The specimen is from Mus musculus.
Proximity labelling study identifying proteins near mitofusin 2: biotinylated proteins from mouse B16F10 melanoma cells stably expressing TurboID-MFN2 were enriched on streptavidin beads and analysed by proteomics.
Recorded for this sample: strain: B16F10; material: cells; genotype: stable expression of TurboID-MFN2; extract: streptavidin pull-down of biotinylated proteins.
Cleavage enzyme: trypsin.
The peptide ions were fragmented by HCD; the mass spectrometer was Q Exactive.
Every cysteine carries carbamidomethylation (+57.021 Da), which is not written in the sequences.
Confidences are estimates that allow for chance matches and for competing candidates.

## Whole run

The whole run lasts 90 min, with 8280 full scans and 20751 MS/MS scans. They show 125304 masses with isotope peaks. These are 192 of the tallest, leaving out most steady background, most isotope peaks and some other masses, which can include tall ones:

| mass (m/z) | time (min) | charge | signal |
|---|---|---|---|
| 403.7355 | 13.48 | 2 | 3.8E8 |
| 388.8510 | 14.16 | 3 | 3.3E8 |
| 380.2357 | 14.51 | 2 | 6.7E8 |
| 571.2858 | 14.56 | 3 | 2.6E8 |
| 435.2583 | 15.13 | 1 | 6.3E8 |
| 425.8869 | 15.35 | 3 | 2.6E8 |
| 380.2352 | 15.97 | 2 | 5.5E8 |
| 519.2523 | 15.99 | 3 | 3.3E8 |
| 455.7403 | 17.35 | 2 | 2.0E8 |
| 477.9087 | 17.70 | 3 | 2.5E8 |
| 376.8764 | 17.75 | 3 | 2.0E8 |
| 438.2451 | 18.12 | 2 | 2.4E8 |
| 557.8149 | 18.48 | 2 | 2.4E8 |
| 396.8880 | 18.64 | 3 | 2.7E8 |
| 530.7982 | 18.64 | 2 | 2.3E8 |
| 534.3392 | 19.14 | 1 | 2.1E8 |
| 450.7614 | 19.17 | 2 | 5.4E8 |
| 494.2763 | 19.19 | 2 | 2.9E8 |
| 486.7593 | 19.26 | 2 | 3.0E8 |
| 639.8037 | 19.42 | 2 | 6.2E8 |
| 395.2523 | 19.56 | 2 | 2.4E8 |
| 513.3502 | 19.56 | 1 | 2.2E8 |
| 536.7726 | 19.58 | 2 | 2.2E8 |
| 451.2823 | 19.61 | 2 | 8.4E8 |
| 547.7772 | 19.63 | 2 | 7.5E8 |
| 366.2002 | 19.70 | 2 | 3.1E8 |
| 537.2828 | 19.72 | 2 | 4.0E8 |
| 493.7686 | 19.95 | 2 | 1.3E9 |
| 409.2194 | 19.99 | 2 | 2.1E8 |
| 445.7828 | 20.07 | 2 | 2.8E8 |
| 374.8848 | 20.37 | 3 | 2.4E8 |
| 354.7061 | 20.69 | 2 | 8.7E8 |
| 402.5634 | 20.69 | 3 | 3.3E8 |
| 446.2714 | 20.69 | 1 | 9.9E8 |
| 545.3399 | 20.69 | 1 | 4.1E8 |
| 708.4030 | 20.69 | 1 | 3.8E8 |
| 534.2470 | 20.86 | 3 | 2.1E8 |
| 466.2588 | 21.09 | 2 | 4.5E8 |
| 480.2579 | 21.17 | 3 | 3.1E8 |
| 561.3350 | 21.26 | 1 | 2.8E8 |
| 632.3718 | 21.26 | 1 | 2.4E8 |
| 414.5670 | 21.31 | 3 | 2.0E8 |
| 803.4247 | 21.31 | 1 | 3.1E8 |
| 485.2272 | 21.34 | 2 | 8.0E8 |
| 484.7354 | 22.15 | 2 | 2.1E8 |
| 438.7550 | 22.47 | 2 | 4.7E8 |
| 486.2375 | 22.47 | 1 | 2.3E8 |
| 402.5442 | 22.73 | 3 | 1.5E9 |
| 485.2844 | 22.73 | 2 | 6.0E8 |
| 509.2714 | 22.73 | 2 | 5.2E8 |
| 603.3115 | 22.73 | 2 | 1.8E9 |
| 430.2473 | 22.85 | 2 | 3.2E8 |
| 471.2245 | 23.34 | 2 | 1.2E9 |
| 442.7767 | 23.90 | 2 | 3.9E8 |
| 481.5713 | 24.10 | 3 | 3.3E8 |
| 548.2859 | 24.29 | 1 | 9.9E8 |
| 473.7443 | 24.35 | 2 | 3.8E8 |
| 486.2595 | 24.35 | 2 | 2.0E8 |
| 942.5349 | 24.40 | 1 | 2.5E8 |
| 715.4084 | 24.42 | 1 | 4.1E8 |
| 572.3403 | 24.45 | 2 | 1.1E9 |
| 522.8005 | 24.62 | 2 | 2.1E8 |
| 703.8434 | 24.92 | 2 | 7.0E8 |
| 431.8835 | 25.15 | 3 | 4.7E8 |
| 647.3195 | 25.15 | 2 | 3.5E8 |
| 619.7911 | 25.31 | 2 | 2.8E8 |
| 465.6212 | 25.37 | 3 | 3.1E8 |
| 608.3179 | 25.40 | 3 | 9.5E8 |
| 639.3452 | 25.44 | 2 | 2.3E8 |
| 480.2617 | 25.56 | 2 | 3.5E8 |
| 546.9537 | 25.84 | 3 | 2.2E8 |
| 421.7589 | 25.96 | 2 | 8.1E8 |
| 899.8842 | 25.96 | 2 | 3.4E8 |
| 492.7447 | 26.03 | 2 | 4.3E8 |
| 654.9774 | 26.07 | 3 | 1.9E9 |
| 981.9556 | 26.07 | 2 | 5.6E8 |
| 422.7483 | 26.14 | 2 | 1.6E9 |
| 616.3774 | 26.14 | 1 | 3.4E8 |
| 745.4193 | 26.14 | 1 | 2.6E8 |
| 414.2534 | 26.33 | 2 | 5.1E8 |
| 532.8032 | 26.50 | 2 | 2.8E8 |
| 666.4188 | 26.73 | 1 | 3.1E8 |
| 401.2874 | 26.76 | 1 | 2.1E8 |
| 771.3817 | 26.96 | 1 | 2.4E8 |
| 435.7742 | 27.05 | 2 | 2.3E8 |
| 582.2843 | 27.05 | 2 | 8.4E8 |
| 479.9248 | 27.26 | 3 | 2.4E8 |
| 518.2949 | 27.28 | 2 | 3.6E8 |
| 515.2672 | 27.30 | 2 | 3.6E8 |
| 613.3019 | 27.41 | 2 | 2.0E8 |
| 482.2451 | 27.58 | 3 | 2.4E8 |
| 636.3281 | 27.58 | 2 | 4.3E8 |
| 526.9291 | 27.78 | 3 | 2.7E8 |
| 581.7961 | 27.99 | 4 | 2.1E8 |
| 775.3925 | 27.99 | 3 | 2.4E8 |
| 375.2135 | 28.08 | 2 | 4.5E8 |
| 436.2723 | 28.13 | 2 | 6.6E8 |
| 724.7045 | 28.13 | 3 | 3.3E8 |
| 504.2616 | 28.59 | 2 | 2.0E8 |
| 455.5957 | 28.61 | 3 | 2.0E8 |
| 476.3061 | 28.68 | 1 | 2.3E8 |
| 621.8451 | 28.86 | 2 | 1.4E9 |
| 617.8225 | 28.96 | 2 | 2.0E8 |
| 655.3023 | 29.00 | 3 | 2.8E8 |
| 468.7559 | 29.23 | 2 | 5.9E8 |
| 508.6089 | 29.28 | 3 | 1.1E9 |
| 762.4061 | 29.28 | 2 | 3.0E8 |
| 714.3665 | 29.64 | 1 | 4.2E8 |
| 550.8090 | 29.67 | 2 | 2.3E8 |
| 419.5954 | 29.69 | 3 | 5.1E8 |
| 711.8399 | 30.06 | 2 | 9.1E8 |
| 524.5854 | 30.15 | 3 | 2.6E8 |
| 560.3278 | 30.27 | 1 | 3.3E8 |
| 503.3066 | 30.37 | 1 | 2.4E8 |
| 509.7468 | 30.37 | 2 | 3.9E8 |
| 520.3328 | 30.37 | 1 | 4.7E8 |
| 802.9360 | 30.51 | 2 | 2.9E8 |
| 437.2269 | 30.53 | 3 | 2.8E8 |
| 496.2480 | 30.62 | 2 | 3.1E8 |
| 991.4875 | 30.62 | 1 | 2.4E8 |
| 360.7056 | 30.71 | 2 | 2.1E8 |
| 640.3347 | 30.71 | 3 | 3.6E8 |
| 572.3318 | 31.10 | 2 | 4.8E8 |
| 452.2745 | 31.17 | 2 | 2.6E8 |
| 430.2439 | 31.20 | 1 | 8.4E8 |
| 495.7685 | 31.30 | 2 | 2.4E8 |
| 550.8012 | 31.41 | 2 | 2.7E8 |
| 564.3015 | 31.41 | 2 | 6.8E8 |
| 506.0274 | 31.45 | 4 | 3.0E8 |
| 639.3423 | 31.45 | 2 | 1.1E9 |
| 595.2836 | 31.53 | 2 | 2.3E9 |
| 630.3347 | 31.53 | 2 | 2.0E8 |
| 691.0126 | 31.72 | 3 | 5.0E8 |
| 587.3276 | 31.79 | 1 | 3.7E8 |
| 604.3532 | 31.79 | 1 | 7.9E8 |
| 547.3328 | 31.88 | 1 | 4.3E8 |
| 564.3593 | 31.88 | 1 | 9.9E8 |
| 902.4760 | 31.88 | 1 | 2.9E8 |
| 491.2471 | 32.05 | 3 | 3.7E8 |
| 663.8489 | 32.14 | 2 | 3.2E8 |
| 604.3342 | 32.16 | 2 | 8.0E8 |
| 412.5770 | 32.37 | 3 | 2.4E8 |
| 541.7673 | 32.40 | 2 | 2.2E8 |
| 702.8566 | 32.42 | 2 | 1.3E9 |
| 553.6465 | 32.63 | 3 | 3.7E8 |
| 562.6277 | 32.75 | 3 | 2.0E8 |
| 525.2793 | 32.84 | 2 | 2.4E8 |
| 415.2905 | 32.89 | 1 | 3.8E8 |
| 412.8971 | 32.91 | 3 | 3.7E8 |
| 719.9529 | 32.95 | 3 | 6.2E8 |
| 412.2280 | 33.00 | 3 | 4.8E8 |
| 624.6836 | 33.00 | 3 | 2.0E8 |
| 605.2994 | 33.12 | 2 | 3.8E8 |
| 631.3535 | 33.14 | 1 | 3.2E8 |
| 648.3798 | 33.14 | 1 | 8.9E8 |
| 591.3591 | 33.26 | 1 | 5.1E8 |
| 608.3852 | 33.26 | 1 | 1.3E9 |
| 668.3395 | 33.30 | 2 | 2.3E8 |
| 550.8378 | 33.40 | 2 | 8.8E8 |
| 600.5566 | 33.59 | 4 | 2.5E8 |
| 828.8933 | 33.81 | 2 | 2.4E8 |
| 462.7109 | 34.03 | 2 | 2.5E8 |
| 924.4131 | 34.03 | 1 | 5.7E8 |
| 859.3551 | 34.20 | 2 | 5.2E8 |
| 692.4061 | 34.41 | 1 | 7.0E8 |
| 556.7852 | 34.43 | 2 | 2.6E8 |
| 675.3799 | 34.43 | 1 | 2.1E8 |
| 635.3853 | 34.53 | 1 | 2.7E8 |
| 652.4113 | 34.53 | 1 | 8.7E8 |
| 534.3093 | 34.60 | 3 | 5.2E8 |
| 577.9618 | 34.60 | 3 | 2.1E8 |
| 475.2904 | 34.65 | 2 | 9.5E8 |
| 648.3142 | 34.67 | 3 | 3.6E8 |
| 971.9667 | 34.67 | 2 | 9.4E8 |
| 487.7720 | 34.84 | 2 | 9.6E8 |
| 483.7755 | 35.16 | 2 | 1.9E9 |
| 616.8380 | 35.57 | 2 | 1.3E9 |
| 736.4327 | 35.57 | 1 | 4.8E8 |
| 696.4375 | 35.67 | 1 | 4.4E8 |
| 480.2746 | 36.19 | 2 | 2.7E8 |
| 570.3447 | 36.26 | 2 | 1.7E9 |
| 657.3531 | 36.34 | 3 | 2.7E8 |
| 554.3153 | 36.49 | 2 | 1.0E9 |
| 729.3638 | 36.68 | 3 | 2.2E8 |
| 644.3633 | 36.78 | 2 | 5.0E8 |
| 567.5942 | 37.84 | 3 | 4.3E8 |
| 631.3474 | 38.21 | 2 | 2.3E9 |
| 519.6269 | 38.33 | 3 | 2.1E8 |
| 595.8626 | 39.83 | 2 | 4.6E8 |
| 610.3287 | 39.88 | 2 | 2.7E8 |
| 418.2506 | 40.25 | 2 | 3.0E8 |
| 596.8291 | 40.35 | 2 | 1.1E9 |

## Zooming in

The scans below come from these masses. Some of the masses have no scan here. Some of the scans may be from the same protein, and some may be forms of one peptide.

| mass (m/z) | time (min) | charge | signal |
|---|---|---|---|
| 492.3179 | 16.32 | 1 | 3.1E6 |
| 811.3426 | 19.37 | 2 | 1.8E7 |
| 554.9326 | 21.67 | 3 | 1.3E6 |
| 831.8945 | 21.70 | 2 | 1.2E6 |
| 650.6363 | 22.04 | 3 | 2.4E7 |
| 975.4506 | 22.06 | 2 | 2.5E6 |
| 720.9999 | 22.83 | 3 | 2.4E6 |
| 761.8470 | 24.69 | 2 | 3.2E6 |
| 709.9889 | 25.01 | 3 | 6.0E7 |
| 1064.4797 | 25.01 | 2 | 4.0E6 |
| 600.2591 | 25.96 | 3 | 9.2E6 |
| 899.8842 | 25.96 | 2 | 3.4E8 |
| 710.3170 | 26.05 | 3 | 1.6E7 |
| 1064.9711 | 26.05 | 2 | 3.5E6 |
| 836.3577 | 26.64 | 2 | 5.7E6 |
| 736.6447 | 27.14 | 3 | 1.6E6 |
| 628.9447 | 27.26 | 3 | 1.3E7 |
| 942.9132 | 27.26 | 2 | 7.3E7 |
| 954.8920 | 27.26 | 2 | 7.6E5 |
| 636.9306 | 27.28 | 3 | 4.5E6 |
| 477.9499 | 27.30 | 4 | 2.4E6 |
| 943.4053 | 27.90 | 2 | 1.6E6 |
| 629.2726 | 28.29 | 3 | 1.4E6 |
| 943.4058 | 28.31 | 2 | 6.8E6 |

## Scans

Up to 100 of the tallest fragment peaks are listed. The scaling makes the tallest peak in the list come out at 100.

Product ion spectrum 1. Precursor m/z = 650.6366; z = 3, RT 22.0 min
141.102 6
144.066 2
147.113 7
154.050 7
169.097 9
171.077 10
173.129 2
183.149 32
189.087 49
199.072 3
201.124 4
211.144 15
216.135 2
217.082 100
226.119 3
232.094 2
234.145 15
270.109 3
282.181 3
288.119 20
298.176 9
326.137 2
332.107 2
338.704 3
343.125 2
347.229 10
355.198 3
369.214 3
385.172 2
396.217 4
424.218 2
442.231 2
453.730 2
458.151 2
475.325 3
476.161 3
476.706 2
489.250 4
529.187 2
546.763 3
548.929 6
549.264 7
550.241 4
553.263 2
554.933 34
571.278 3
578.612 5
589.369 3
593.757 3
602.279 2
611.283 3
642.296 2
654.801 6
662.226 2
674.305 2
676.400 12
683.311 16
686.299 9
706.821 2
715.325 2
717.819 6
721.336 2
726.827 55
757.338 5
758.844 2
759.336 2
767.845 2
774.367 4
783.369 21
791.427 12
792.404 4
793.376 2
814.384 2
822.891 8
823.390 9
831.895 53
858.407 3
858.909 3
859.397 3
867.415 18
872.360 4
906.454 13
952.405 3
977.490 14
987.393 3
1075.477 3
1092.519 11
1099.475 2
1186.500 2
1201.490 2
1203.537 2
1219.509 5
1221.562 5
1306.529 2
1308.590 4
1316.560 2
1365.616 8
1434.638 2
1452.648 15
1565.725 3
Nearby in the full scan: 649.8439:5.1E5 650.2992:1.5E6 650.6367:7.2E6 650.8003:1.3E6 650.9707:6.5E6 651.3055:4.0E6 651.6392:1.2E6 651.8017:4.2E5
Annotation:
AP-CO internal	141.10
y1	147.11
AP internal	169.10
LS-CO internal	173.13
PL-CO internal	183.15
a2	189.09
b2-H2O	199.07
LS internal	201.12
PL internal	211.14
y2-H2O	216.14
b2	217.08
SGS internal	232.09
y2	234.15
b3-H2O	270.11
APL internal	282.18
b3	288.12
PLS internal	298.18
SED internal	332.11
y6²⁺	338.70
y3	347.23
PLSG internal	355.20
APLS internal	369.21
b4	385.17
y7²⁺	396.22
PLSGS internal	442.23
y8²⁺	453.73
y4	475.33
y9²⁺	489.25
y10²⁺	546.76
y16³⁺	554.93
y17³⁺	578.61
y5	589.37
y11-H2O²⁺	602.28
y11²⁺	611.28
y12²⁺	654.80
y13-H2O²⁺	674.31
y6	676.40
y13²⁺	683.31
y14-H2O²⁺	717.82
y14²⁺	726.83
y15-H2O²⁺	774.37
y15²⁺	783.37
y7	791.43
y16-H2O²⁺	822.89
y16-NH3²⁺	823.39
y16²⁺	831.90
y17-H2O²⁺	858.41
y17-NH3²⁺	858.91
y17²⁺	867.42
y8	906.45
y9	977.49
y10	1092.52
y11	1221.56
y12	1308.59
y13	1365.62
y14-H2O	1434.64
y14	1452.65
y15	1565.73
Top hit: SEAPLSGSEDADDSNKLSK
Confidence: 99%

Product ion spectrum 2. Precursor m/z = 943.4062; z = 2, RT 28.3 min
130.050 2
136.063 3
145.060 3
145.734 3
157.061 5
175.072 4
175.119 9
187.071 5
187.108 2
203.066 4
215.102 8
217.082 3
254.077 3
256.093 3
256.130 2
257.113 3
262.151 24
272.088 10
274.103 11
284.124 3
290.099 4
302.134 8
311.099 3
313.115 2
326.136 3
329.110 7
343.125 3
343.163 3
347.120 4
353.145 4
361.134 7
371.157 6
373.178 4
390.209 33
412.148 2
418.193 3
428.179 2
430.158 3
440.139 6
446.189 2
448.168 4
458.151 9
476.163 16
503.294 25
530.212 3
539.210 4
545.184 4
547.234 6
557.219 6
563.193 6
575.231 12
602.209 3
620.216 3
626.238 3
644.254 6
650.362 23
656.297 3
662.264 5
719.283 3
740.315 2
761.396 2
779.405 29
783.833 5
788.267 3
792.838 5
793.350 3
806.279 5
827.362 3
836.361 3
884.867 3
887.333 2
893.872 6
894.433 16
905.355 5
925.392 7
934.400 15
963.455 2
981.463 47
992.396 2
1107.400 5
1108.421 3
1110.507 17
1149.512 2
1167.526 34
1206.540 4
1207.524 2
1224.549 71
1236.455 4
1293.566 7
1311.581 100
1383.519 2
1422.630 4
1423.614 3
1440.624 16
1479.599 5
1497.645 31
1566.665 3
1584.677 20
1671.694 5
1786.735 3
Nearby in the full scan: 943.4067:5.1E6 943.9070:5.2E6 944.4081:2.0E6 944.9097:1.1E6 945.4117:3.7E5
Annotation:
SG internal	145.06
SS-H2O internal	157.06
SS internal	175.07
y1	175.12
GE internal	187.07
a2	187.11
N(deam)S internal	203.07
b2	215.10
ES internal	217.08
SGE-H2O internal	256.09
y2	262.15
N(deam)SS-H2O internal	272.09
SGE internal	274.10
b3-H2O	284.12
N(deam)SS internal	290.10
b3	302.13
N(deam)SSG internal	347.12
SSGE internal	361.13
b4-H2O	371.16
y3	390.21
a5	418.19
b5-H2O	428.18
b5	446.19
y4	503.29
a6	547.23
b6-H2O	557.22
b6	575.23
b7-H2O	644.25
y5	650.36
y12²⁺	656.30
b7	662.26
b8	719.28
y14-H2O²⁺	740.32
y6-H2O	761.40
y6	779.41
y15-H2O²⁺	783.83
y15²⁺	792.84
y16²⁺	836.36
y17-H2O²⁺	884.87
b10-H2O	887.33
y17²⁺	893.87
y7	894.43
b10	905.36
precursor-H2O²⁺	934.40
y8-H2O	963.46
y8	981.46
b12	1107.40
y9	1110.51
y10-H2O	1149.51
y10	1167.53
y11-H2O	1206.54
y11-NH3	1207.52
y11	1224.55
b13	1236.46
y12-H2O	1293.57
y12	1311.58
b14	1383.52
y13	1440.62
y14	1497.65
y15-H2O	1566.67
y15	1584.68
y17	1786.74
Top hit: VN(deam)SSGESGGESDEFLQSR
Confidence: 99%

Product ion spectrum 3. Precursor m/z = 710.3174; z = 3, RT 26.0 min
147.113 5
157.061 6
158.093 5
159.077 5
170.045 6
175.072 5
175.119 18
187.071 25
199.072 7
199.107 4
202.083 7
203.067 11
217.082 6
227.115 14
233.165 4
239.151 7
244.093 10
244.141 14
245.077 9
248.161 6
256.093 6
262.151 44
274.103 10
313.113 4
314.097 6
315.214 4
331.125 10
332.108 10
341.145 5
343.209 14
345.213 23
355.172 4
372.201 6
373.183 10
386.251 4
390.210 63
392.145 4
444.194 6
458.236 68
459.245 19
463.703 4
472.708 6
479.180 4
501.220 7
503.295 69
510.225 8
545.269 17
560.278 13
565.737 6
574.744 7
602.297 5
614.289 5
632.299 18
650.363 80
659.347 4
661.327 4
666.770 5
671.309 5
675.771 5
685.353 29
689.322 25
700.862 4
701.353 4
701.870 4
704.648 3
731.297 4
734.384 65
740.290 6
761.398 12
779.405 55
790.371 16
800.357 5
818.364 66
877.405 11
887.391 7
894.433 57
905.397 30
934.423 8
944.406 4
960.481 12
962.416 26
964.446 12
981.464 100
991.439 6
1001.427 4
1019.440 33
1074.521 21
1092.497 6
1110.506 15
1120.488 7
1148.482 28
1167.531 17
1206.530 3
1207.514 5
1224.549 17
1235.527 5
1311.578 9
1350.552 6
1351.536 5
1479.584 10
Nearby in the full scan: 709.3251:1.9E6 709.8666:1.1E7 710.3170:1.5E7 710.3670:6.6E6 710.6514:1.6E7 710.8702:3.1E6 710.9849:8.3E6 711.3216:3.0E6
Compared with scan 2, this peptide measures about 243.13 Da heavier. The peaks in common include that scan's y5, y6, y7, y8, y9, y10, y11 and y12. Shifted by that mass: that scan's b2 to 458.24 (b4 here), b3 to 545.27 (b5 here), b5 to 689.32 (b7 here), b6 to 818.36 (b8 here), b7 to 905.40 (b9 here).
Annotation:
SS-H2O internal	157.06
y1-NH3	158.09
GE-CO internal	159.08
SS internal	175.07
y1	175.12
GE internal	187.07
ES-H2O internal	199.07
SGG internal	202.08
N(deam)S internal	203.07
ES internal	217.08
b2-NH3	227.12
GGE internal	244.09
b2	244.14
DE internal	245.08
SGE-H2O internal	256.09
y2	262.15
SGE internal	274.10
ESD-H2O internal	314.10
a3	315.21
GESG internal	331.13
ESD internal	332.11
b3	343.21
y3-H2O	372.20
y3-NH3	373.18
y3	390.21
DEF internal	392.15
b9-H2O²⁺	444.19
b4	458.24
b10-H2O²⁺	472.71
SDEF internal	479.18
b11-H2O²⁺	501.22
y4	503.30
b11²⁺	510.23
b5	545.27
b12-H2O²⁺	565.74
b12²⁺	574.74
b6-H2O	614.29
b6	632.30
y5	650.36
a7	661.33
b14-H2O²⁺	666.77
b7-H2O	671.31
b14²⁺	675.77
b7	689.32
precursor-NH3³⁺	704.65
b15-H2O²⁺	731.30
b15²⁺	740.29
y6-H2O	761.40
y6	779.41
a8	790.37
b8-H2O	800.36
b8	818.36
y7-NH3	877.41
b9-H2O	887.39
y7	894.43
b9	905.40
a10	934.42
b10-H2O	944.41
b10	962.42
y8-NH3	964.45
y8	981.46
a11	991.44
b11-H2O	1001.43
b11	1019.44
y9-H2O	1092.50
y9	1110.51
a12	1120.49
b12	1148.48
y10	1167.53
y11-H2O	1206.53
y11-NH3	1207.51
y11	1224.55
y12	1311.58
b14	1350.55
b15	1479.58
Top hit: SRVN(deam)SSGESGGESDEFLQSR
Confidence: 99%

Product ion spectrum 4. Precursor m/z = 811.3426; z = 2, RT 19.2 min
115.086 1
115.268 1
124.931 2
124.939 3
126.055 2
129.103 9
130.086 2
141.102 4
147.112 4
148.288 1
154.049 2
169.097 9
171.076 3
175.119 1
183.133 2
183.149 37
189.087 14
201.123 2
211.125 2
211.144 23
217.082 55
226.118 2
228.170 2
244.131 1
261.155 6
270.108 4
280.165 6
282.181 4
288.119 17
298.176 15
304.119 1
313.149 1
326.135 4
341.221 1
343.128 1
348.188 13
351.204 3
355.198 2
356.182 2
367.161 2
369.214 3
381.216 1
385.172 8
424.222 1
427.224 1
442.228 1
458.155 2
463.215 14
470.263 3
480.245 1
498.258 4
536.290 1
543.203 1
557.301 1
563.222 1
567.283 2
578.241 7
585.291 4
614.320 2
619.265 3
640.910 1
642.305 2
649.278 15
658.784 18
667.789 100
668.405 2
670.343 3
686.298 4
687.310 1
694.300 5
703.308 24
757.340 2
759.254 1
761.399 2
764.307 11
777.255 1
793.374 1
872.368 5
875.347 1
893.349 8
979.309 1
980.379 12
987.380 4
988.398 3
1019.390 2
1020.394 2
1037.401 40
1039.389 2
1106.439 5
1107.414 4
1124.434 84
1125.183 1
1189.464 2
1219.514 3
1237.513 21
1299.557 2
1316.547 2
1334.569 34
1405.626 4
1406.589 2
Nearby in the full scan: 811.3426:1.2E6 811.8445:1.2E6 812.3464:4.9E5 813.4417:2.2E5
Against scan 1, the neutral mass is about 328.22 Da lighter. Recurring here: scan 1's b2, b3, b4 and y1. Shifted by that mass: scan 1's y5 to 261.16 (y2 here), y6 to 348.19 (y3 here), y7 to 463.22 (y4 here), y8 to 578.24 (y5 here), y9 to 649.28 (y6 here).
Annotation:
y1-H2O	129.10
y1-NH3	130.09
AP-CO internal	141.10
y1	147.11
AP internal	169.10
PL-CO internal	183.15
a2	189.09
LS internal	201.12
PL internal	211.14
b2	217.08
y2-NH3	244.13
y2	261.16
b3-H2O	270.11
PLS-H2O internal	280.17
APL internal	282.18
b3	288.12
PLS internal	298.18
y3	348.19
PLSG internal	355.20
b4-H2O	367.16
APLS internal	369.21
b4	385.17
PLSGS internal	442.23
y4	463.22
a5	470.26
b5-H2O	480.25
b5	498.26
b6-H2O	567.28
y5	578.24
b6	585.29
y12²⁺	619.27
b7	642.31
y6	649.28
y13-H2O²⁺	658.78
y13²⁺	667.79
y14-H2O²⁺	694.30
y14²⁺	703.31
y7	764.31
y8	893.35
y9	980.38
y10-H2O	1019.39
y10-H2O M+1	1020.39
y10	1037.40
y11-NH3	1107.41
y11	1124.43
y12-H2O	1219.51
y12	1237.51
y13	1334.57
Top hit: SEAPLSGSEDADDSNK
Confidence: 99%

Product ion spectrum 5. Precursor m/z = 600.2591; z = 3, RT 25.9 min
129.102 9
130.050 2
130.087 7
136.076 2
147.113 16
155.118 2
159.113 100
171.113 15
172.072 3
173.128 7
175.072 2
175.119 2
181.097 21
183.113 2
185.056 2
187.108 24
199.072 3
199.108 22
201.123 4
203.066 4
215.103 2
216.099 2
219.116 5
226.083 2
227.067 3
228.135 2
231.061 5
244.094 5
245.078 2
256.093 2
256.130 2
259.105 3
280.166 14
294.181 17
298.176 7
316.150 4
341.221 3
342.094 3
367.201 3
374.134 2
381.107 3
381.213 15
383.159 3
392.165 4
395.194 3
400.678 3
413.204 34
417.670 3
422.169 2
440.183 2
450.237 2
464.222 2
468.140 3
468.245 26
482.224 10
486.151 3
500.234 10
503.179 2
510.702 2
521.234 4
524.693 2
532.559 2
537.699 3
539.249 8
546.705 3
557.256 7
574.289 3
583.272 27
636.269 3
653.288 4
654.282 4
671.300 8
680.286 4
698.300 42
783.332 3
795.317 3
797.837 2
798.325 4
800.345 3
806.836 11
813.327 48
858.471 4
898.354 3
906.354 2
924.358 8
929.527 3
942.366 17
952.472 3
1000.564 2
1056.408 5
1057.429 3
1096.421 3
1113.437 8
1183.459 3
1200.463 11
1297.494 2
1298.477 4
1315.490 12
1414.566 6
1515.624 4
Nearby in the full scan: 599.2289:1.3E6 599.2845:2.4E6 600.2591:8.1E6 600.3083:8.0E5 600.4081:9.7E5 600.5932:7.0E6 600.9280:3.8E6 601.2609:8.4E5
Annotation:
y1-H2O	129.10
y1-NH3	130.09
y1	147.11
a2	159.11
PT-CO internal	171.11
GN internal	172.07
TV-CO internal	173.13
SS internal	175.07
PT-H2O internal	181.10
TV-H2O internal	183.11
DS-H2O internal	185.06
b2	187.11
PT internal	199.11
TV internal	201.12
DS internal	203.07
VD internal	215.10
NE-CO internal	216.10
NE-H2O internal	226.08
ED-H2O internal	227.07
DD internal	231.06
NE internal	244.09
ED internal	245.08
SGN internal	259.11
VPT-H2O internal	280.17
y2	294.18
VPT internal	298.18
TVD internal	316.15
b4-H2O	367.20
y3	381.21
PTVD internal	413.20
y4-H2O	450.24
y4	468.25
PTVDS internal	500.23
PTVDSG internal	557.26
y5	583.27
y6-H2O	680.29
y6	698.30
y7-H2O	795.32
y15-H2O²⁺	797.84
y15-NH3²⁺	798.33
y15²⁺	806.84
y7	813.33
y8-H2O	924.36
y8	942.37
y9	1056.41
y10	1113.44
y11	1200.46
y12-H2O	1297.49
y12-NH3	1298.48
y12	1315.49
y13	1414.57
y14	1515.62
Top hit: SVPTVDSGNEDDDSSFK
Confidence: 99%

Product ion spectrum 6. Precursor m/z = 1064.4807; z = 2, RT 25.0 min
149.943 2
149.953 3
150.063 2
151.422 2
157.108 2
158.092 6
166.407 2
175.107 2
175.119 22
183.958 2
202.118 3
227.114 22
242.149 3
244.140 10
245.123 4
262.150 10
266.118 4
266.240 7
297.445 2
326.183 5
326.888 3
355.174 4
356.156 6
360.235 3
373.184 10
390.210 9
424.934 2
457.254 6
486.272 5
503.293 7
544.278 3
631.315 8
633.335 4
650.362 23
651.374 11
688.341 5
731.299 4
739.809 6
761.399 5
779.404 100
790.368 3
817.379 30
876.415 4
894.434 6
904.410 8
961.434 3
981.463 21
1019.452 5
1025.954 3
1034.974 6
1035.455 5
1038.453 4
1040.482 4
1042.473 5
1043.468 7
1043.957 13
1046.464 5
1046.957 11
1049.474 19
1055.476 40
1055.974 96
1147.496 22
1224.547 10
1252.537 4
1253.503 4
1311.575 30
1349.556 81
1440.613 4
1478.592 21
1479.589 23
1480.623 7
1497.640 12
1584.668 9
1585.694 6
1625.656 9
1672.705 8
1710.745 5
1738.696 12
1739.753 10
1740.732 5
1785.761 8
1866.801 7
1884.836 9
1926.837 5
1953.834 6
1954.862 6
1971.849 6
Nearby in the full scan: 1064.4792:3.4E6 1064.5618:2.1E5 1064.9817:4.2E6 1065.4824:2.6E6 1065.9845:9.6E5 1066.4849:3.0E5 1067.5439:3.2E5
Against scan 3, this peptide measures about 0.98 Da lighter. The peaks in common include scan 3's y3, y4, y5, y6, y7, y8, y11 and y12. Shifted by that mass: that scan's b4 to 457.25, b5 to 544.28, b6 to 631.32, b7 to 688.34, b8 to 817.38.
Annotation:
y1-H2O	157.11
y1-NH3	158.09
y1	175.12
b2-NH3	227.11
LQ internal	242.15
b2	244.14
y2-NH3	245.12
y2	262.15
b3-NH3	326.18
y3-NH3	373.18
y3	390.21
b4	457.25
y4-NH3	486.27
y4	503.29
b5	544.28
b6	631.32
y5-NH3	633.34
y5	650.36
b7	688.34
b15-NH3²⁺	731.30
b15²⁺	739.81
y6-H2O	761.40
y6	779.40
b8	817.38
y7-H2O	876.42
y7	894.43
b9	904.41
b10	961.43
y8	981.46
precursor-H2O²⁺	1055.48
precursor-NH3²⁺	1055.97
b12	1147.50
y11	1224.55
y12	1311.58
b14	1349.56
y13	1440.61
b15	1478.59
b15 M+1	1479.59
y14-NH3	1480.62
y14	1497.64
y15	1584.67
b16	1625.66
y17	1785.76
b18	1866.80
y18	1884.84
b19	1953.83
Top hit: SRVNSSGESGGESDEFLQSR
Confidence: 99%

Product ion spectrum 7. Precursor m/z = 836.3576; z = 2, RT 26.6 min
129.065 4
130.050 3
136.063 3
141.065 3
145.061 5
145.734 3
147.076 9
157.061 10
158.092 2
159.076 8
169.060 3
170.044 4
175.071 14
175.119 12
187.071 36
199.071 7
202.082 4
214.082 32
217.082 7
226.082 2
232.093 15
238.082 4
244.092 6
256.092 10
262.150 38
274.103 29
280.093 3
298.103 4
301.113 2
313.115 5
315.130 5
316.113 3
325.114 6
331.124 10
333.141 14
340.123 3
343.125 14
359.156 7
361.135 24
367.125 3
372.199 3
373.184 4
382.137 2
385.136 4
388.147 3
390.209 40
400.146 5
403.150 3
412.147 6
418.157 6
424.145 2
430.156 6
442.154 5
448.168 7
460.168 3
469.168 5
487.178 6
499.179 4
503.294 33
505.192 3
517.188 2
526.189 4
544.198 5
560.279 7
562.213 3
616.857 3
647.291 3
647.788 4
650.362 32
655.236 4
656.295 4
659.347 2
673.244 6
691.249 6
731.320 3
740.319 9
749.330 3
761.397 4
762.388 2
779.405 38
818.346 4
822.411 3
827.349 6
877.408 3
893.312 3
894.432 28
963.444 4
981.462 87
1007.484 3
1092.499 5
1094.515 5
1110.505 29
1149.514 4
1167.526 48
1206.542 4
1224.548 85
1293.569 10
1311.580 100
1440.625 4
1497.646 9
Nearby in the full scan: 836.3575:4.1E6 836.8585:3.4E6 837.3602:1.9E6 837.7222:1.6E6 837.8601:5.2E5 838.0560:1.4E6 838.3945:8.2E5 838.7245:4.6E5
Compared with scan 6, the neutral mass is about 456.25 Da lighter. Shared peaks include scan 6's y5, y6, y7, y8, y11, y12, y13 and y14. Shifted by that mass: that scan's b6 to 175.07 (b2 here), b7 to 232.09 (b3 here), b8 to 361.14 (b4 here), b9 to 448.17 (b5 here), b10 to 505.19 (b6 here).
Annotation:
SG internal	145.06
a2	147.08
b2-H2O	157.06
y1-NH3	158.09
GE-CO internal	159.08
GE-H2O internal	169.06
b2	175.07
y1	175.12
GE internal	187.07
ES-H2O internal	199.07
SGG internal	202.08
b3-H2O	214.08
ES internal	217.08
GGE-H2O internal	226.08
b3	232.09
GGE internal	244.09
SGE-H2O internal	256.09
y2	262.15
SGE internal	274.10
GESG internal	331.12
a4	333.14
b4-H2O	343.13
b4	361.14
y3-H2O	372.20
y3-NH3	373.18
y3	390.21
b5-H2O	430.16
b5	448.17
b6-H2O	487.18
y4	503.29
b6	505.19
b7-H2O	544.20
b7	562.21
y12-H2O²⁺	647.29
y12-H2O²⁺ M+1	647.79
y5	650.36
y12²⁺	656.30
b8-H2O	673.24
b8	691.25
y14-H2O²⁺	740.32
y14²⁺	749.33
y6-H2O	761.40
y6	779.41
precursor-H2O²⁺	827.35
y7-NH3	877.41
b10	893.31
y7	894.43
y8-H2O	963.44
y8	981.46
y9-H2O	1092.50
y9	1110.51
y10-H2O	1149.51
y10	1167.53
y11-H2O	1206.54
y11	1224.55
y12-H2O	1293.57
y12	1311.58
y13	1440.63
y14	1497.65
Top hit: SSGESGGESDEFLQSR
Confidence: 99%

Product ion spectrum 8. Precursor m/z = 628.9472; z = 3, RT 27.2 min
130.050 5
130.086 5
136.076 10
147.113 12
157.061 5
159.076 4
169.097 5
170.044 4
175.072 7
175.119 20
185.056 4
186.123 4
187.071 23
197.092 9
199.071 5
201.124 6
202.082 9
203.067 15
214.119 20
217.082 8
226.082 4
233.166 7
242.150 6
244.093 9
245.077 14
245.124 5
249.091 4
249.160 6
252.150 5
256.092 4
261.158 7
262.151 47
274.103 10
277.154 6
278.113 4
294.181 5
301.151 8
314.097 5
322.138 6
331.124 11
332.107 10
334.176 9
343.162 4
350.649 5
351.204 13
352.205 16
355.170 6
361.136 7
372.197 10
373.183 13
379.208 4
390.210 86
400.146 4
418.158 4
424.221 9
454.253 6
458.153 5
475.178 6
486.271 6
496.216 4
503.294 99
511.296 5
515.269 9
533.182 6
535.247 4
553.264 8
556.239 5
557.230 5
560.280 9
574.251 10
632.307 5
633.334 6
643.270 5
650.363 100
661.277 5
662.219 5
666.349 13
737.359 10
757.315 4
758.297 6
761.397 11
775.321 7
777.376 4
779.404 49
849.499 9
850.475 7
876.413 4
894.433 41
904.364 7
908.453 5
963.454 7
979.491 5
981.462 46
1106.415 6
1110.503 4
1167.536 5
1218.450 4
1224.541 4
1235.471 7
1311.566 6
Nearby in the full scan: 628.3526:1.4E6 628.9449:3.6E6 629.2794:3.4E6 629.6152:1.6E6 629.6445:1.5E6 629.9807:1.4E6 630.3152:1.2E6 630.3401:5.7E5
Relative to scan 2, this peptide measures about 0.98 Da lighter. The peaks in common include that scan's y4, y5, y6, y7, y8, y9, y10 and y11. Shifted by that mass: that scan's b2 to 214.12, b3 to 301.15, b6 to 574.25, b7 to 661.28, b10 to 904.36.
Annotation:
SS-H2O internal	157.06
GE-CO internal	159.08
SS internal	175.07
y1	175.12
SD-H2O internal	185.06
a2	186.12
GE internal	187.07
b2-NH3	197.09
ES-H2O internal	199.07
NS internal	202.08
SD internal	203.07
b2	214.12
ES internal	217.08
GGE-H2O internal	226.08
GGE internal	244.09
DE internal	245.08
y2-NH3	245.12
y4²⁺	252.15
SGE-H2O internal	256.09
y2	262.15
SGE internal	274.10
b3	301.15
ESD-H2O internal	314.10
GESG internal	331.12
ESD internal	332.11
SSGE internal	361.14
y3-H2O	372.20
y3-NH3	373.18
y3	390.21
y4-NH3	486.27
y4	503.29
b6-H2O	556.24
b6	574.25
y5-NH3	633.33
b7-H2O	643.27
y5	650.36
b7	661.28
b9-H2O	757.32
b9-NH3	758.30
y6-H2O	761.40
b9	775.32
y6	779.40
y7-H2O	876.41
y7	894.43
b10	904.36
y8-H2O	963.45
y8	981.46
b12	1106.42
y9	1110.50
y10	1167.54
b13-NH3	1218.45
y11	1224.54
b13	1235.47
Top hit: VNSSGESGGESDEFLQSR
Confidence: 99%
Likely interfering peptide: LQHQTELENQLEYNK [z=3] - y1 147.11, b2 242.15, y2 261.16, b3 379.21, y3 424.22, y4 553.26, y5 666.35, b6 737.36, y7 908.45, b8 979.49

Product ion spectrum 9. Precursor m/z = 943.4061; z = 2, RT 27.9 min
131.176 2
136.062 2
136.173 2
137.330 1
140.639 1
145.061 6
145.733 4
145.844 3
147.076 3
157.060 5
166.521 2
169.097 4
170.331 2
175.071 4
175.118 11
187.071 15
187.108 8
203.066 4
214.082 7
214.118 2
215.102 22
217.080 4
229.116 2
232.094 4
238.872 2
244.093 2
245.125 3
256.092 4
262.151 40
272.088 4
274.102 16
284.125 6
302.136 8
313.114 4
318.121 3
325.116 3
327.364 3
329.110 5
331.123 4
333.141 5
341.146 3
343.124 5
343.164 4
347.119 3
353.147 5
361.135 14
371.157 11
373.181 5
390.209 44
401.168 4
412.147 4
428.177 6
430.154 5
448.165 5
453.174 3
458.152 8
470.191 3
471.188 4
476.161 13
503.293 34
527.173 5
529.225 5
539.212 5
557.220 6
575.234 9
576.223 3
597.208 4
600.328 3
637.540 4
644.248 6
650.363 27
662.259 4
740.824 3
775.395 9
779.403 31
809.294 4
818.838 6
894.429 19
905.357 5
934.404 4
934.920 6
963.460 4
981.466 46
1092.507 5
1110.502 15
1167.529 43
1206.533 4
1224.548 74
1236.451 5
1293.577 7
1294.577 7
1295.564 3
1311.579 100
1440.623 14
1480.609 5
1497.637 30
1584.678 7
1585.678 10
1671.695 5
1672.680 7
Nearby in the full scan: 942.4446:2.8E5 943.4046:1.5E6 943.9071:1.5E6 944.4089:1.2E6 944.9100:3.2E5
Same precursor as scan 2 and at about the same time. Shared peaks include scan 2's y8, y9, y10, y11, y12, y13, y14 and y15.
Annotation:
SG internal	145.06
SS-CO internal	147.08
SS-H2O internal	157.06
SS internal	175.07
y1	175.12
GE internal	187.07
a2	187.11
N(deam)S internal	203.07
SSG-H2O internal	214.08
b2	215.10
ES internal	217.08
SSG internal	232.09
GGE internal	244.09
y2-NH3	245.13
SGE-H2O internal	256.09
y2	262.15
SGE internal	274.10
b3-H2O	284.13
b3	302.14
GESG internal	331.12
N(deam)SSG internal	347.12
SSGE internal	361.14
b4-H2O	371.16
y3-NH3	373.18
y3	390.21
b5-H2O	428.18
y4	503.29
b6-H2O	557.22
b6	575.23
b7-H2O	644.25
y5	650.36
b7	662.26
y6	779.40
y7	894.43
b10	905.36
precursor-H2O²⁺	934.40
y8-H2O	963.46
y8	981.47
y9-H2O	1092.51
y9	1110.50
y10	1167.53
y11-H2O	1206.53
y11	1224.55
b13	1236.45
y12-H2O	1293.58
y12-H2O M+1	1294.58
y12	1311.58
y13	1440.62
y14-NH3	1480.61
y14	1497.64
y15	1584.68
y15 M+1	1585.68
y16	1671.70
Top hit: VN(deam)SSGESGGESDEFLQSR
Confidence: 98%

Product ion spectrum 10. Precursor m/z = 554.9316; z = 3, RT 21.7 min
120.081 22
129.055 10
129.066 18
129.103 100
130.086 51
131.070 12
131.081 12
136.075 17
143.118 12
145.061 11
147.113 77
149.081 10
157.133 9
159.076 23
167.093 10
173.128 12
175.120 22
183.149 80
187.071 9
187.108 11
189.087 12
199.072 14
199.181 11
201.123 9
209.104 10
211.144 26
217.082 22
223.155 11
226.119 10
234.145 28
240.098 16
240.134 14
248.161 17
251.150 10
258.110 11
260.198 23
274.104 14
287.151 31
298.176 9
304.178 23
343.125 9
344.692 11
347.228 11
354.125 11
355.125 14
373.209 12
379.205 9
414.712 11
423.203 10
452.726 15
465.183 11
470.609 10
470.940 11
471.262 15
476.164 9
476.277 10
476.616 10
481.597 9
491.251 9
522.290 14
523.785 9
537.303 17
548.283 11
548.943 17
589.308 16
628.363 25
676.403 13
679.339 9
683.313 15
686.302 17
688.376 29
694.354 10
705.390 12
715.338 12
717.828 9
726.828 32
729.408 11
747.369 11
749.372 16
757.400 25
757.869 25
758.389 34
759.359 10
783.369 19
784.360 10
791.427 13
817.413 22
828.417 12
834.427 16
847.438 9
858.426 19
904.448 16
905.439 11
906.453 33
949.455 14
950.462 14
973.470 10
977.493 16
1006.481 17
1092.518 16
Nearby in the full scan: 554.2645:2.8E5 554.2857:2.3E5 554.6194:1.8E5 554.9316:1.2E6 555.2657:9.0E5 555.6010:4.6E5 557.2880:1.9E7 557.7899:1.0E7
Against scan 1, this peptide measures about 287.12 Da lighter. Shared peaks include scan 1's y6, y7, y8, y9, y10, y13²⁺, y14²⁺ and y15²⁺.
Annotation:
y1-H2O	129.10
y1-NH3	130.09
y1	147.11
a2	183.15
b2	211.14
y2	234.15
GSE internal	274.10
b3	298.18
y3	347.23
y6	676.40
y13²⁺	683.31
b7	686.30
y14-H2O²⁺	717.83
y14²⁺	726.83
y15²⁺	783.37
y7	791.43
y8	906.45
y9	977.49
y10	1092.52
Top hit: PLSGSEDADDSNKLSK
Confidence: 99%

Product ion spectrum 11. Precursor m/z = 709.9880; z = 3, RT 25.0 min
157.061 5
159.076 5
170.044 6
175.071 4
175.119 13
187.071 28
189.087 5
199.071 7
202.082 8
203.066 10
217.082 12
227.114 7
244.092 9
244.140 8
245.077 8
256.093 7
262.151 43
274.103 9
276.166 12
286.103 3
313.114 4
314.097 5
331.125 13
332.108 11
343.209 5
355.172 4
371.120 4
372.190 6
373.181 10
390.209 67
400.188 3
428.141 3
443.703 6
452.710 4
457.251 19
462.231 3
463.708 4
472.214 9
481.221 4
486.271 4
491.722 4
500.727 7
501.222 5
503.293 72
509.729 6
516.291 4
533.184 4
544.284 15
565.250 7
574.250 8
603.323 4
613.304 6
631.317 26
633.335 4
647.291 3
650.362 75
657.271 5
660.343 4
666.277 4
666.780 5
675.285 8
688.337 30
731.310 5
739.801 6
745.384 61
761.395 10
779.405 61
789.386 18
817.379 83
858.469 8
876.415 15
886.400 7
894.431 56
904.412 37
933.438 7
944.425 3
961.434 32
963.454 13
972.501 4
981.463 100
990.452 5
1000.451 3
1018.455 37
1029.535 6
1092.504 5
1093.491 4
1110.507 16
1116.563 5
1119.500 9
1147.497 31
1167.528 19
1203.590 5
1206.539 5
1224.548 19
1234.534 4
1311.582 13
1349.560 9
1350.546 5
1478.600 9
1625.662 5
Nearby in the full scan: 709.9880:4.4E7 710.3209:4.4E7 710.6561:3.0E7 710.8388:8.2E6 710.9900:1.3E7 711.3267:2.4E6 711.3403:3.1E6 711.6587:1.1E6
Same neutral mass as scan 6, at another charge and at about the same time. The peaks in common include scan 6's y3, y4, y5, y6, y7, y8, y11 and y12.
Annotation:
SS-H2O internal	157.06
GE-CO internal	159.08
SS internal	175.07
y1	175.12
GE internal	187.07
NS internal	202.08
SD internal	203.07
b2-NH3	227.11
GGE internal	244.09
b2	244.14
DE internal	245.08
SGE-H2O internal	256.09
y2	262.15
SGE internal	274.10
ESD-H2O internal	314.10
GESG internal	331.13
ESD internal	332.11
b3	343.21
y3-NH3	373.18
y3	390.21
b8-H2O²⁺	400.19
b9-H2O²⁺	443.70
b9²⁺	452.71
b4	457.25
b10-H2O²⁺	472.21
b10²⁺	481.22
y4-NH3	486.27
b11-H2O²⁺	500.73
b11-NH3²⁺	501.22
y4	503.29
b11²⁺	509.73
a5	516.29
b5	544.28
b12-H2O²⁺	565.25
b12²⁺	574.25
a6	603.32
b6-H2O	613.30
b6	631.32
y5-NH3	633.34
y12-H2O²⁺	647.29
y5	650.36
a7	660.34
b14-H2O²⁺	666.28
b14-H2O²⁺ M+1	666.78
b14²⁺	675.29
b7	688.34
b15²⁺	739.80
y6-H2O	761.40
y6	779.41
a8	789.39
b8	817.38
y7-H2O	876.42
b9-H2O	886.40
y7	894.43
b9	904.41
a10	933.44
b10	961.43
y8-H2O	963.45
y8	981.46
b11-H2O	1000.45
b11	1018.46
y9-H2O	1092.50
y9	1110.51
a12	1119.50
b12	1147.50
y10	1167.53
y11-H2O	1206.54
y11	1224.55
b13	1234.53
y12	1311.58
b14	1349.56
b15	1478.60
b16	1625.66
Top hit: SRVNSSGESGGESDEFLQSR
Confidence: 99%
Likely interfering peptide: SESSGNLPSVADTR [z=2] - b2 217.08, y2 276.17, y4 462.23, y7 745.38, y8 858.47, y10 1029.54, y11 1116.56, y12 1203.59

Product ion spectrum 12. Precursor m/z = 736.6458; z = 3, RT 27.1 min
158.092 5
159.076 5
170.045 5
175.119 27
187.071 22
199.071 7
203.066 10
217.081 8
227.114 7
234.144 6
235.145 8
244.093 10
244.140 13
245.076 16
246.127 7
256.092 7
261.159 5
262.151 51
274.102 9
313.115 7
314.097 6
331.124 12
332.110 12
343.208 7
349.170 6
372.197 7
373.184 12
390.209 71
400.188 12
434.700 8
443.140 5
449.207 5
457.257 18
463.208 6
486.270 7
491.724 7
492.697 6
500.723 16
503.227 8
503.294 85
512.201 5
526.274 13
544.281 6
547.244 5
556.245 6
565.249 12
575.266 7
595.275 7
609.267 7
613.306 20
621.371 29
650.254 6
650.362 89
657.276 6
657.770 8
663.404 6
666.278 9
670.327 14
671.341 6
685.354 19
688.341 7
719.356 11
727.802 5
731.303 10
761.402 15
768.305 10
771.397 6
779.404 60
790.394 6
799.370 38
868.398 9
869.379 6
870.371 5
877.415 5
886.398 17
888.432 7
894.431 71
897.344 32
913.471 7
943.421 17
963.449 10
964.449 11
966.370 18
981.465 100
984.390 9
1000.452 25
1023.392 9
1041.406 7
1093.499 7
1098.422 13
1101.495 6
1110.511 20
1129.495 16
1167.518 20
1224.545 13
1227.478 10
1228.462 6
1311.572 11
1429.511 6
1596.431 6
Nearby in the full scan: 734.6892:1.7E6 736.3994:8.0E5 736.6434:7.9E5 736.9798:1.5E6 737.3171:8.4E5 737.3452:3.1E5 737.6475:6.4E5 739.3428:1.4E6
Against scan 6, this peptide measures about 79.97 Da heavier. The peaks in common include that scan's y3, y4, y5, y6, y7, y8, y11 and y12. Moved by the same mass: that scan's b7 to 768.31, b8 to 897.34, b9 to 984.39, b10 to 1041.41, b12 to 1227.48.
Annotation:
y1-NH3	158.09
GE-CO internal	159.08
y1	175.12
GE internal	187.07
ES-H2O internal	199.07
SD internal	203.07
ES internal	217.08
b2-NH3	227.11
GGE internal	244.09
b2	244.14
DE internal	245.08
GES-H2O internal	256.09
FL internal	261.16
y2	262.15
GES internal	274.10
ESD-H2O internal	314.10
GESG internal	331.12
ESD internal	332.11
b3	343.21
y3-H2O	372.20
y3-NH3	373.18
y3	390.21
b8-H3PO4²⁺	400.19
b4	457.26
y4-NH3	486.27
b9²⁺	492.70
b11-H3PO4²⁺	500.72
y4	503.29
b10-H2O²⁺	512.20
b5-H2O	526.27
b5	544.28
y9-NH3²⁺	547.24
b12-H3PO4²⁺	565.25
y10-H2O²⁺	575.27
b6-H3PO4	613.31
y5	650.36
b14-H3PO4²⁺	666.28
b7-H3PO4	670.33
y6-H2O	761.40
b7	768.31
y6	779.40
b8-H3PO4	799.37
y7-NH3	877.42
b9-H3PO4	886.40
y7	894.43
b8	897.34
b10-H3PO4	943.42
y8-H2O	963.45
y8-NH3	964.45
b9-H2O	966.37
y8	981.47
b9	984.39
b11-H3PO4	1000.45
b10-H2O	1023.39
b10	1041.41
b11	1098.42
y9	1110.51
b12-H3PO4	1129.50
y10	1167.52
y11	1224.55
b12	1227.48
y12	1311.57
b14	1429.51
Top hit: SRVNSS(ph)GESGGESDEFLQSR
Confidence: 75%
Competing matches: SRVNS(ph)SGESGGESDEFLQSR (prob. 25%)
Same sequence; the site is what is uncertain.

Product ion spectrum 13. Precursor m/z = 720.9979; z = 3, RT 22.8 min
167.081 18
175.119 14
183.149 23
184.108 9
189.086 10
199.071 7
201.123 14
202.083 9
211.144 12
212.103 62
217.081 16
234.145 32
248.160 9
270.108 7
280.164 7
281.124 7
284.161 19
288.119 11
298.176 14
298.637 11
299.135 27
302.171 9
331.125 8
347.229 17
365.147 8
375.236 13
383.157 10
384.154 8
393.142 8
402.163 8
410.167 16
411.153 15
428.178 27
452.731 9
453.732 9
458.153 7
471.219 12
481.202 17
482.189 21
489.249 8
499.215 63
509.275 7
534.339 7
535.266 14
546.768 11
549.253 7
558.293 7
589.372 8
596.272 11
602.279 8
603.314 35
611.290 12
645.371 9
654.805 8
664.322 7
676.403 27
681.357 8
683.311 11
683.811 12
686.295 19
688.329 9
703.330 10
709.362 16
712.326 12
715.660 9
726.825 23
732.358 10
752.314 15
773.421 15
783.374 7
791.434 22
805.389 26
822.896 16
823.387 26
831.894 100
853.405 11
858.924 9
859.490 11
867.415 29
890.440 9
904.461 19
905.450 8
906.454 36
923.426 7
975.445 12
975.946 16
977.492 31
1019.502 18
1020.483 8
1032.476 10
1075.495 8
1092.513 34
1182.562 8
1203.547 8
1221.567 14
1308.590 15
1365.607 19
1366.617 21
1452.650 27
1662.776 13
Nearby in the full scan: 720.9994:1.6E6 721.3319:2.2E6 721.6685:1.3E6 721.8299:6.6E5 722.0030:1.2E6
Relative to scan 1, this peptide measures about 211.08 Da heavier. The peaks in common include that scan's y12²⁺, y13, y13²⁺, y14, y14²⁺, y15²⁺, y16²⁺ and y17²⁺. Shifted by that mass: that scan's b3 to 499.22 (b5 here).
Annotation:
PL-CO internal	183.15
a2	184.11
SE-CO internal	189.09
SE-H2O internal	199.07
LS internal	201.12
NS internal	202.08
PL internal	211.14
b2	212.10
SE internal	217.08
y2	234.15
SEA-H2O internal	270.11
PLS-H2O internal	280.16
b3-H2O	281.12
SEA internal	288.12
PLS internal	298.18
b3	299.14
NSE internal	331.13
y3	347.23
NSEA internal	402.16
b4-H2O	410.17
b4-NH3	411.15
b4	428.18
y8²⁺	453.73
a5	471.22
b5-H2O	481.20
b5-NH3	482.19
y9²⁺	489.25
b5	499.22
y10²⁺	546.77
y5	589.37
b6	596.27
y11-H2O²⁺	602.28
y11²⁺	611.29
y12²⁺	654.81
y6	676.40
a7	681.36
y13²⁺	683.31
y13²⁺ M+1	683.81
b7	709.36
y14²⁺	726.83
y7-H2O	773.42
y15²⁺	783.37
y7	791.43
y16-H2O²⁺	822.90
y16-NH3²⁺	823.39
y16²⁺	831.89
b9	853.41
y17²⁺	867.42
y8	906.45
b10-NH3	923.43
y19²⁺	975.45
y19²⁺ M+1	975.95
y9	977.49
y20²⁺	1032.48
y10-NH3	1075.50
y10	1092.51
y11-H2O	1203.55
y11	1221.57
y12	1308.59
y13	1365.61
y13 M+1	1366.62
y14	1452.65
y16	1662.78
Top hit: PNSEAPLSGSEDADDSNKLSK
Confidence: 99%

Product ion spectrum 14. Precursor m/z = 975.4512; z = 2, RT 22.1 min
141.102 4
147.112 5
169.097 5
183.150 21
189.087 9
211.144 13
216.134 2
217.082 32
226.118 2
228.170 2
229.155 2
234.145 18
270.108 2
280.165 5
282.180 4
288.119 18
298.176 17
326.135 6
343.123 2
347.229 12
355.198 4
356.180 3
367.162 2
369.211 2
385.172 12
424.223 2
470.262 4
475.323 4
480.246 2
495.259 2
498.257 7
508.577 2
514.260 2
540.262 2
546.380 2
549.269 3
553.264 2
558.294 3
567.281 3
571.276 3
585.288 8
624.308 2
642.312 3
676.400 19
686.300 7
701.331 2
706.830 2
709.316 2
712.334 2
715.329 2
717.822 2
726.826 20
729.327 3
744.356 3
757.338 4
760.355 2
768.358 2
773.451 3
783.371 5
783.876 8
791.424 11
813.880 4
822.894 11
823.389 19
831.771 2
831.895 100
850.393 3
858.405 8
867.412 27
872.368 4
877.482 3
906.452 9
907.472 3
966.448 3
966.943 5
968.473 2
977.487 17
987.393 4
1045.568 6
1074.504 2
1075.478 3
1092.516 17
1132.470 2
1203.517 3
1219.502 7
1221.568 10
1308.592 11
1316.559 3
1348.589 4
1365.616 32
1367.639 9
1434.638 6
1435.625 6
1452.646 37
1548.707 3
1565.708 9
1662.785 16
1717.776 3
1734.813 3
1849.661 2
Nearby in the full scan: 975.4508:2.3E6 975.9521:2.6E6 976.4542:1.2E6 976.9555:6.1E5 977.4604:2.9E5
Same neutral mass as scan 1, at another charge and at about the same time. Shared peaks include that scan's y11, y12, y13, y14, y14²⁺, y15²⁺, y16²⁺ and y17²⁺.
Annotation:
AP-CO internal	141.10
y1	147.11
AP internal	169.10
PL-CO internal	183.15
a2	189.09
PL internal	211.14
y2-H2O	216.13
b2	217.08
y2	234.15
b3-H2O	270.11
PLS-H2O internal	280.17
APL internal	282.18
b3	288.12
PLS internal	298.18
y3	347.23
PLSG internal	355.20
b4-H2O	367.16
APLS internal	369.21
b4	385.17
a5	470.26
y4	475.32
b5-H2O	480.25
b5	498.26
b6-H2O	567.28
PLSGSE internal	571.28
b6	585.29
b7	642.31
y6	676.40
y14-H2O²⁺	717.82
y14²⁺	726.83
y15²⁺	783.37
y15²⁺ M+1	783.88
y7	791.42
y16-H2O²⁺	822.89
y16-NH3²⁺	823.39
y16²⁺	831.90
y17-H2O²⁺	858.41
y17²⁺	867.41
y8	906.45
precursor-H2O²⁺	966.45
precursor-NH3²⁺	966.94
y9	977.49
y10-H2O	1074.50
y10	1092.52
y11	1221.57
y12	1308.59
y13-NH3	1348.59
y13	1365.62
y14-H2O	1434.64
y14-NH3	1435.63
y14	1452.65
y15-NH3	1548.71
y16	1662.79
Top hit: SEAPLSGSEDADDSNKLSK
Confidence: 99%

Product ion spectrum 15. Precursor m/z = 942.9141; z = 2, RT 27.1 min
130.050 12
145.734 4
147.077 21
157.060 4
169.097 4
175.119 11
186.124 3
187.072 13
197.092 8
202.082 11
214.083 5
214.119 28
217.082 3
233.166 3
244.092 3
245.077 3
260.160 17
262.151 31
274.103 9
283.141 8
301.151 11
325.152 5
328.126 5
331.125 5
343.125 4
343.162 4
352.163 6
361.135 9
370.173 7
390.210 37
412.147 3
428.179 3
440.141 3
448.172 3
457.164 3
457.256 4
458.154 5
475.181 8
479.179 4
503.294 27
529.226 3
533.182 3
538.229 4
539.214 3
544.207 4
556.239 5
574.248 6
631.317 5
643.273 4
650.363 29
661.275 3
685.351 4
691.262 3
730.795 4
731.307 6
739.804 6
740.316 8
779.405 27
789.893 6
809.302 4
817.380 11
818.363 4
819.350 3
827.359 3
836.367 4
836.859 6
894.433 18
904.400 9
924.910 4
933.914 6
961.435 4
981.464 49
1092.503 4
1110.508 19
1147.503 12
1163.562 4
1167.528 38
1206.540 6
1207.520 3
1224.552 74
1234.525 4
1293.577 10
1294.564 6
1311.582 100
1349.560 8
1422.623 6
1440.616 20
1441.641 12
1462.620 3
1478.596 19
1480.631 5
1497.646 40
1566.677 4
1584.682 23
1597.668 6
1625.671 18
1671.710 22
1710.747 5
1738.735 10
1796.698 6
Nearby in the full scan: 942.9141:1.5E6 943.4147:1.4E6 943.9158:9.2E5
Same neutral mass as scan 8, in a different charge state and at about the same time. Shared peaks include that scan's y4, y5, y6, y7, y8, y9, y10 and y11.
Annotation:
y1	175.12
a2	186.12
GE internal	187.07
b2-NH3	197.09
NS internal	202.08
b2	214.12
ES internal	217.08
GGE internal	244.09
DE internal	245.08
y2	262.15
SGE internal	274.10
b3-H2O	283.14
b3	301.15
GESG internal	331.13
SSGE internal	361.14
b4-H2O	370.17
y3	390.21
b5-NH3	428.18
SDEF internal	479.18
y4	503.29
b6-H2O	556.24
b6	574.25
b7-H2O	643.27
y5	650.36
b7	661.28
y14-H2O²⁺	740.32
y6	779.41
y16-H2O²⁺	827.36
y7	894.43
precursor-H2O²⁺	933.91
y8	981.46
y9-H2O	1092.50
y9	1110.51
y10	1167.53
y11-H2O	1206.54
y11-NH3	1207.52
y11	1224.55
y12-H2O	1293.58
y12-NH3	1294.56
y12	1311.58
y13-H2O	1422.62
y13	1440.62
b15-NH3	1478.60
y14-NH3	1480.63
y14	1497.65
y15-H2O	1566.68
y15	1584.68
y16	1671.71
Top hit: VNSSGESGGESDEFLQSR
Confidence: 99%

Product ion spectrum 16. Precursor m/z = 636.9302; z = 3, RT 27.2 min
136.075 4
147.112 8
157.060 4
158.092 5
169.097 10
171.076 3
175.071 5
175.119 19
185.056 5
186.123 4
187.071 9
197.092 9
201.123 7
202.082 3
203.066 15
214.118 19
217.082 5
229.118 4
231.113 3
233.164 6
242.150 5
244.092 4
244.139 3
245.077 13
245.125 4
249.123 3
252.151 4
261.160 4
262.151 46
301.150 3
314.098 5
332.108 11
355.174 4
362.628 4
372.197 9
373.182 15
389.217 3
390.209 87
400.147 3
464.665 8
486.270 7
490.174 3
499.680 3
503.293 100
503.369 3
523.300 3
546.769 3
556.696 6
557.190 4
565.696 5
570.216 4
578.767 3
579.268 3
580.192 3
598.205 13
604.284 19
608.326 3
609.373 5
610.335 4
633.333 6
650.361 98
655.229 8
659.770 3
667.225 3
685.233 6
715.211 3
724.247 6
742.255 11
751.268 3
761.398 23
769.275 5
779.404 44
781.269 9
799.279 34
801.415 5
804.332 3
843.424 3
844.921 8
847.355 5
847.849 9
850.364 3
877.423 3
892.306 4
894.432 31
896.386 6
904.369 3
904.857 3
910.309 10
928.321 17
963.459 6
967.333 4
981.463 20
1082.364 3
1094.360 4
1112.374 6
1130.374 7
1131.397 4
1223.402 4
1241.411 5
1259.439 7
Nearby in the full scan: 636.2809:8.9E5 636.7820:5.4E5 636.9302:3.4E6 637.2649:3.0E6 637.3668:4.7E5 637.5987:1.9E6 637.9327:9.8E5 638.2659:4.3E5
Compared with scan 8, this peptide measures about 23.95 Da heavier. Shared peaks include scan 8's y2, y3, y4, y4²⁺, y5, y6, y7 and y8. Moved by the same mass: scan 8's b6 to 598.21, b7 to 685.23, b9 to 799.28, b10 to 928.32, b12 to 1130.37.
Annotation:
SS-H2O internal	157.06
y1-NH3	158.09
SS internal	175.07
y1	175.12
SD-H2O internal	185.06
a2	186.12
GE internal	187.07
b2-NH3	197.09
NS internal	202.08
SD internal	203.07
b2	214.12
ES internal	217.08
FL-CO internal	233.16
LQ internal	242.15
GGE internal	244.09
y2-H2O	244.14
DE internal	245.08
y2-NH3	245.13
y4²⁺	252.15
FL internal	261.16
y2	262.15
b3	301.15
ESD-H2O internal	314.10
ESD internal	332.11
y3-H2O	372.20
y3-NH3	373.18
FLQ internal	389.22
y3	390.21
y4-NH3	486.27
y4	503.29
b6-H2O	580.19
b6	598.21
y5-NH3	633.33
y5	650.36
b7-H2O	667.23
b7	685.23
b8-H2O	724.25
b8	742.26
y6-H2O	761.40
y6	779.40
b9-H2O	781.27
b9	799.28
y7	894.43
b10-H2O	910.31
b10	928.32
y8-H2O	963.46
y8	981.46
b12-H2O	1112.37
b12	1130.37
b13-H2O	1241.41
Top hit: VNSSGESGGESDEFLQSR, carrying an aluminium ion in place of three protons (+23.958 Da) at an undetermined site
Confidence: 90%

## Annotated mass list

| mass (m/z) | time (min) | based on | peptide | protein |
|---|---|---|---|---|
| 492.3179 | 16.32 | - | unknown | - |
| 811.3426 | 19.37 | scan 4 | SEAPLSGSEDADDSNK | Eif5b |
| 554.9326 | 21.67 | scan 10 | PLSGSEDADDSNKLSK | Eif5b |
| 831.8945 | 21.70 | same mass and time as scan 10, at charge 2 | PLSGSEDADDSNKLSK | Eif5b |
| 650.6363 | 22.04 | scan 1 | SEAPLSGSEDADDSNKLSK | Eif5b |
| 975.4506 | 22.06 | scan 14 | SEAPLSGSEDADDSNKLSK | Eif5b |
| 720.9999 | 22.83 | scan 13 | PNSEAPLSGSEDADDSNKLSK | Eif5b |
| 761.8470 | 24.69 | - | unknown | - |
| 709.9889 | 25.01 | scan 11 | SRVNSSGESGGESDEFLQSR | Eif5b |
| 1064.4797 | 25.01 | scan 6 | SRVNSSGESGGESDEFLQSR | Eif5b |
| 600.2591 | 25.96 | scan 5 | SVPTVDSGNEDDDSSFK | Eif5b |
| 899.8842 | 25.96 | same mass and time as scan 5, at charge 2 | SVPTVDSGNEDDDSSFK | Eif5b |
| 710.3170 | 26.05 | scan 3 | SRVN(deam)SSGESGGESDEFLQSR | Eif5b |
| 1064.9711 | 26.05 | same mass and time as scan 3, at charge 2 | SRVN(deam)SSGESGGESDEFLQSR | Eif5b |
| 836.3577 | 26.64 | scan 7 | SSGESGGESDEFLQSR | Eif5b |
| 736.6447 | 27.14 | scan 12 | SRVNSS(ph)GESGGESDEFLQSR (site uncertain) | Eif5b |
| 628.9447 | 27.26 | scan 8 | VNSSGESGGESDEFLQSR | Eif5b |
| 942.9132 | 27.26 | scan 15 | VNSSGESGGESDEFLQSR | Eif5b |
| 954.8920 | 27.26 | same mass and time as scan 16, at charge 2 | VNSSGESGGESDEFLQSR with an aluminium ion in place of three protons (+23.958 Da) (unlocalised) | Eif5b |
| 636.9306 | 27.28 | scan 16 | VNSSGESGGESDEFLQSR, carrying an aluminium ion in place of three protons (+23.958 Da) at an undetermined site | Eif5b |
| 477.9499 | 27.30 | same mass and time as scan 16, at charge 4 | VNSSGESGGESDEFLQSR and an aluminium ion in place of three protons (+23.958 Da), position not fixed by the fragments | Eif5b |
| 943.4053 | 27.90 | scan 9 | VN(deam)SSGESGGESDEFLQSR | Eif5b |
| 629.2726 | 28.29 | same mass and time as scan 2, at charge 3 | VN(deam)SSGESGGESDEFLQSR | Eif5b |
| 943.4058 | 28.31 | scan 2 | VN(deam)SSGESGGESDEFLQSR | Eif5b |

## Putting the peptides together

- Scans 1, 2, 3, 4, 5, 6, 7, 8, 9, 10, 11, 12, 13, 14, 15 and 16: 8 peptides of Eukaryotic translation initiation factor 5B (Eif5b, Q05D44). These scans cover residues 130-150, 179-198 and 209-225 of its 1216 residues.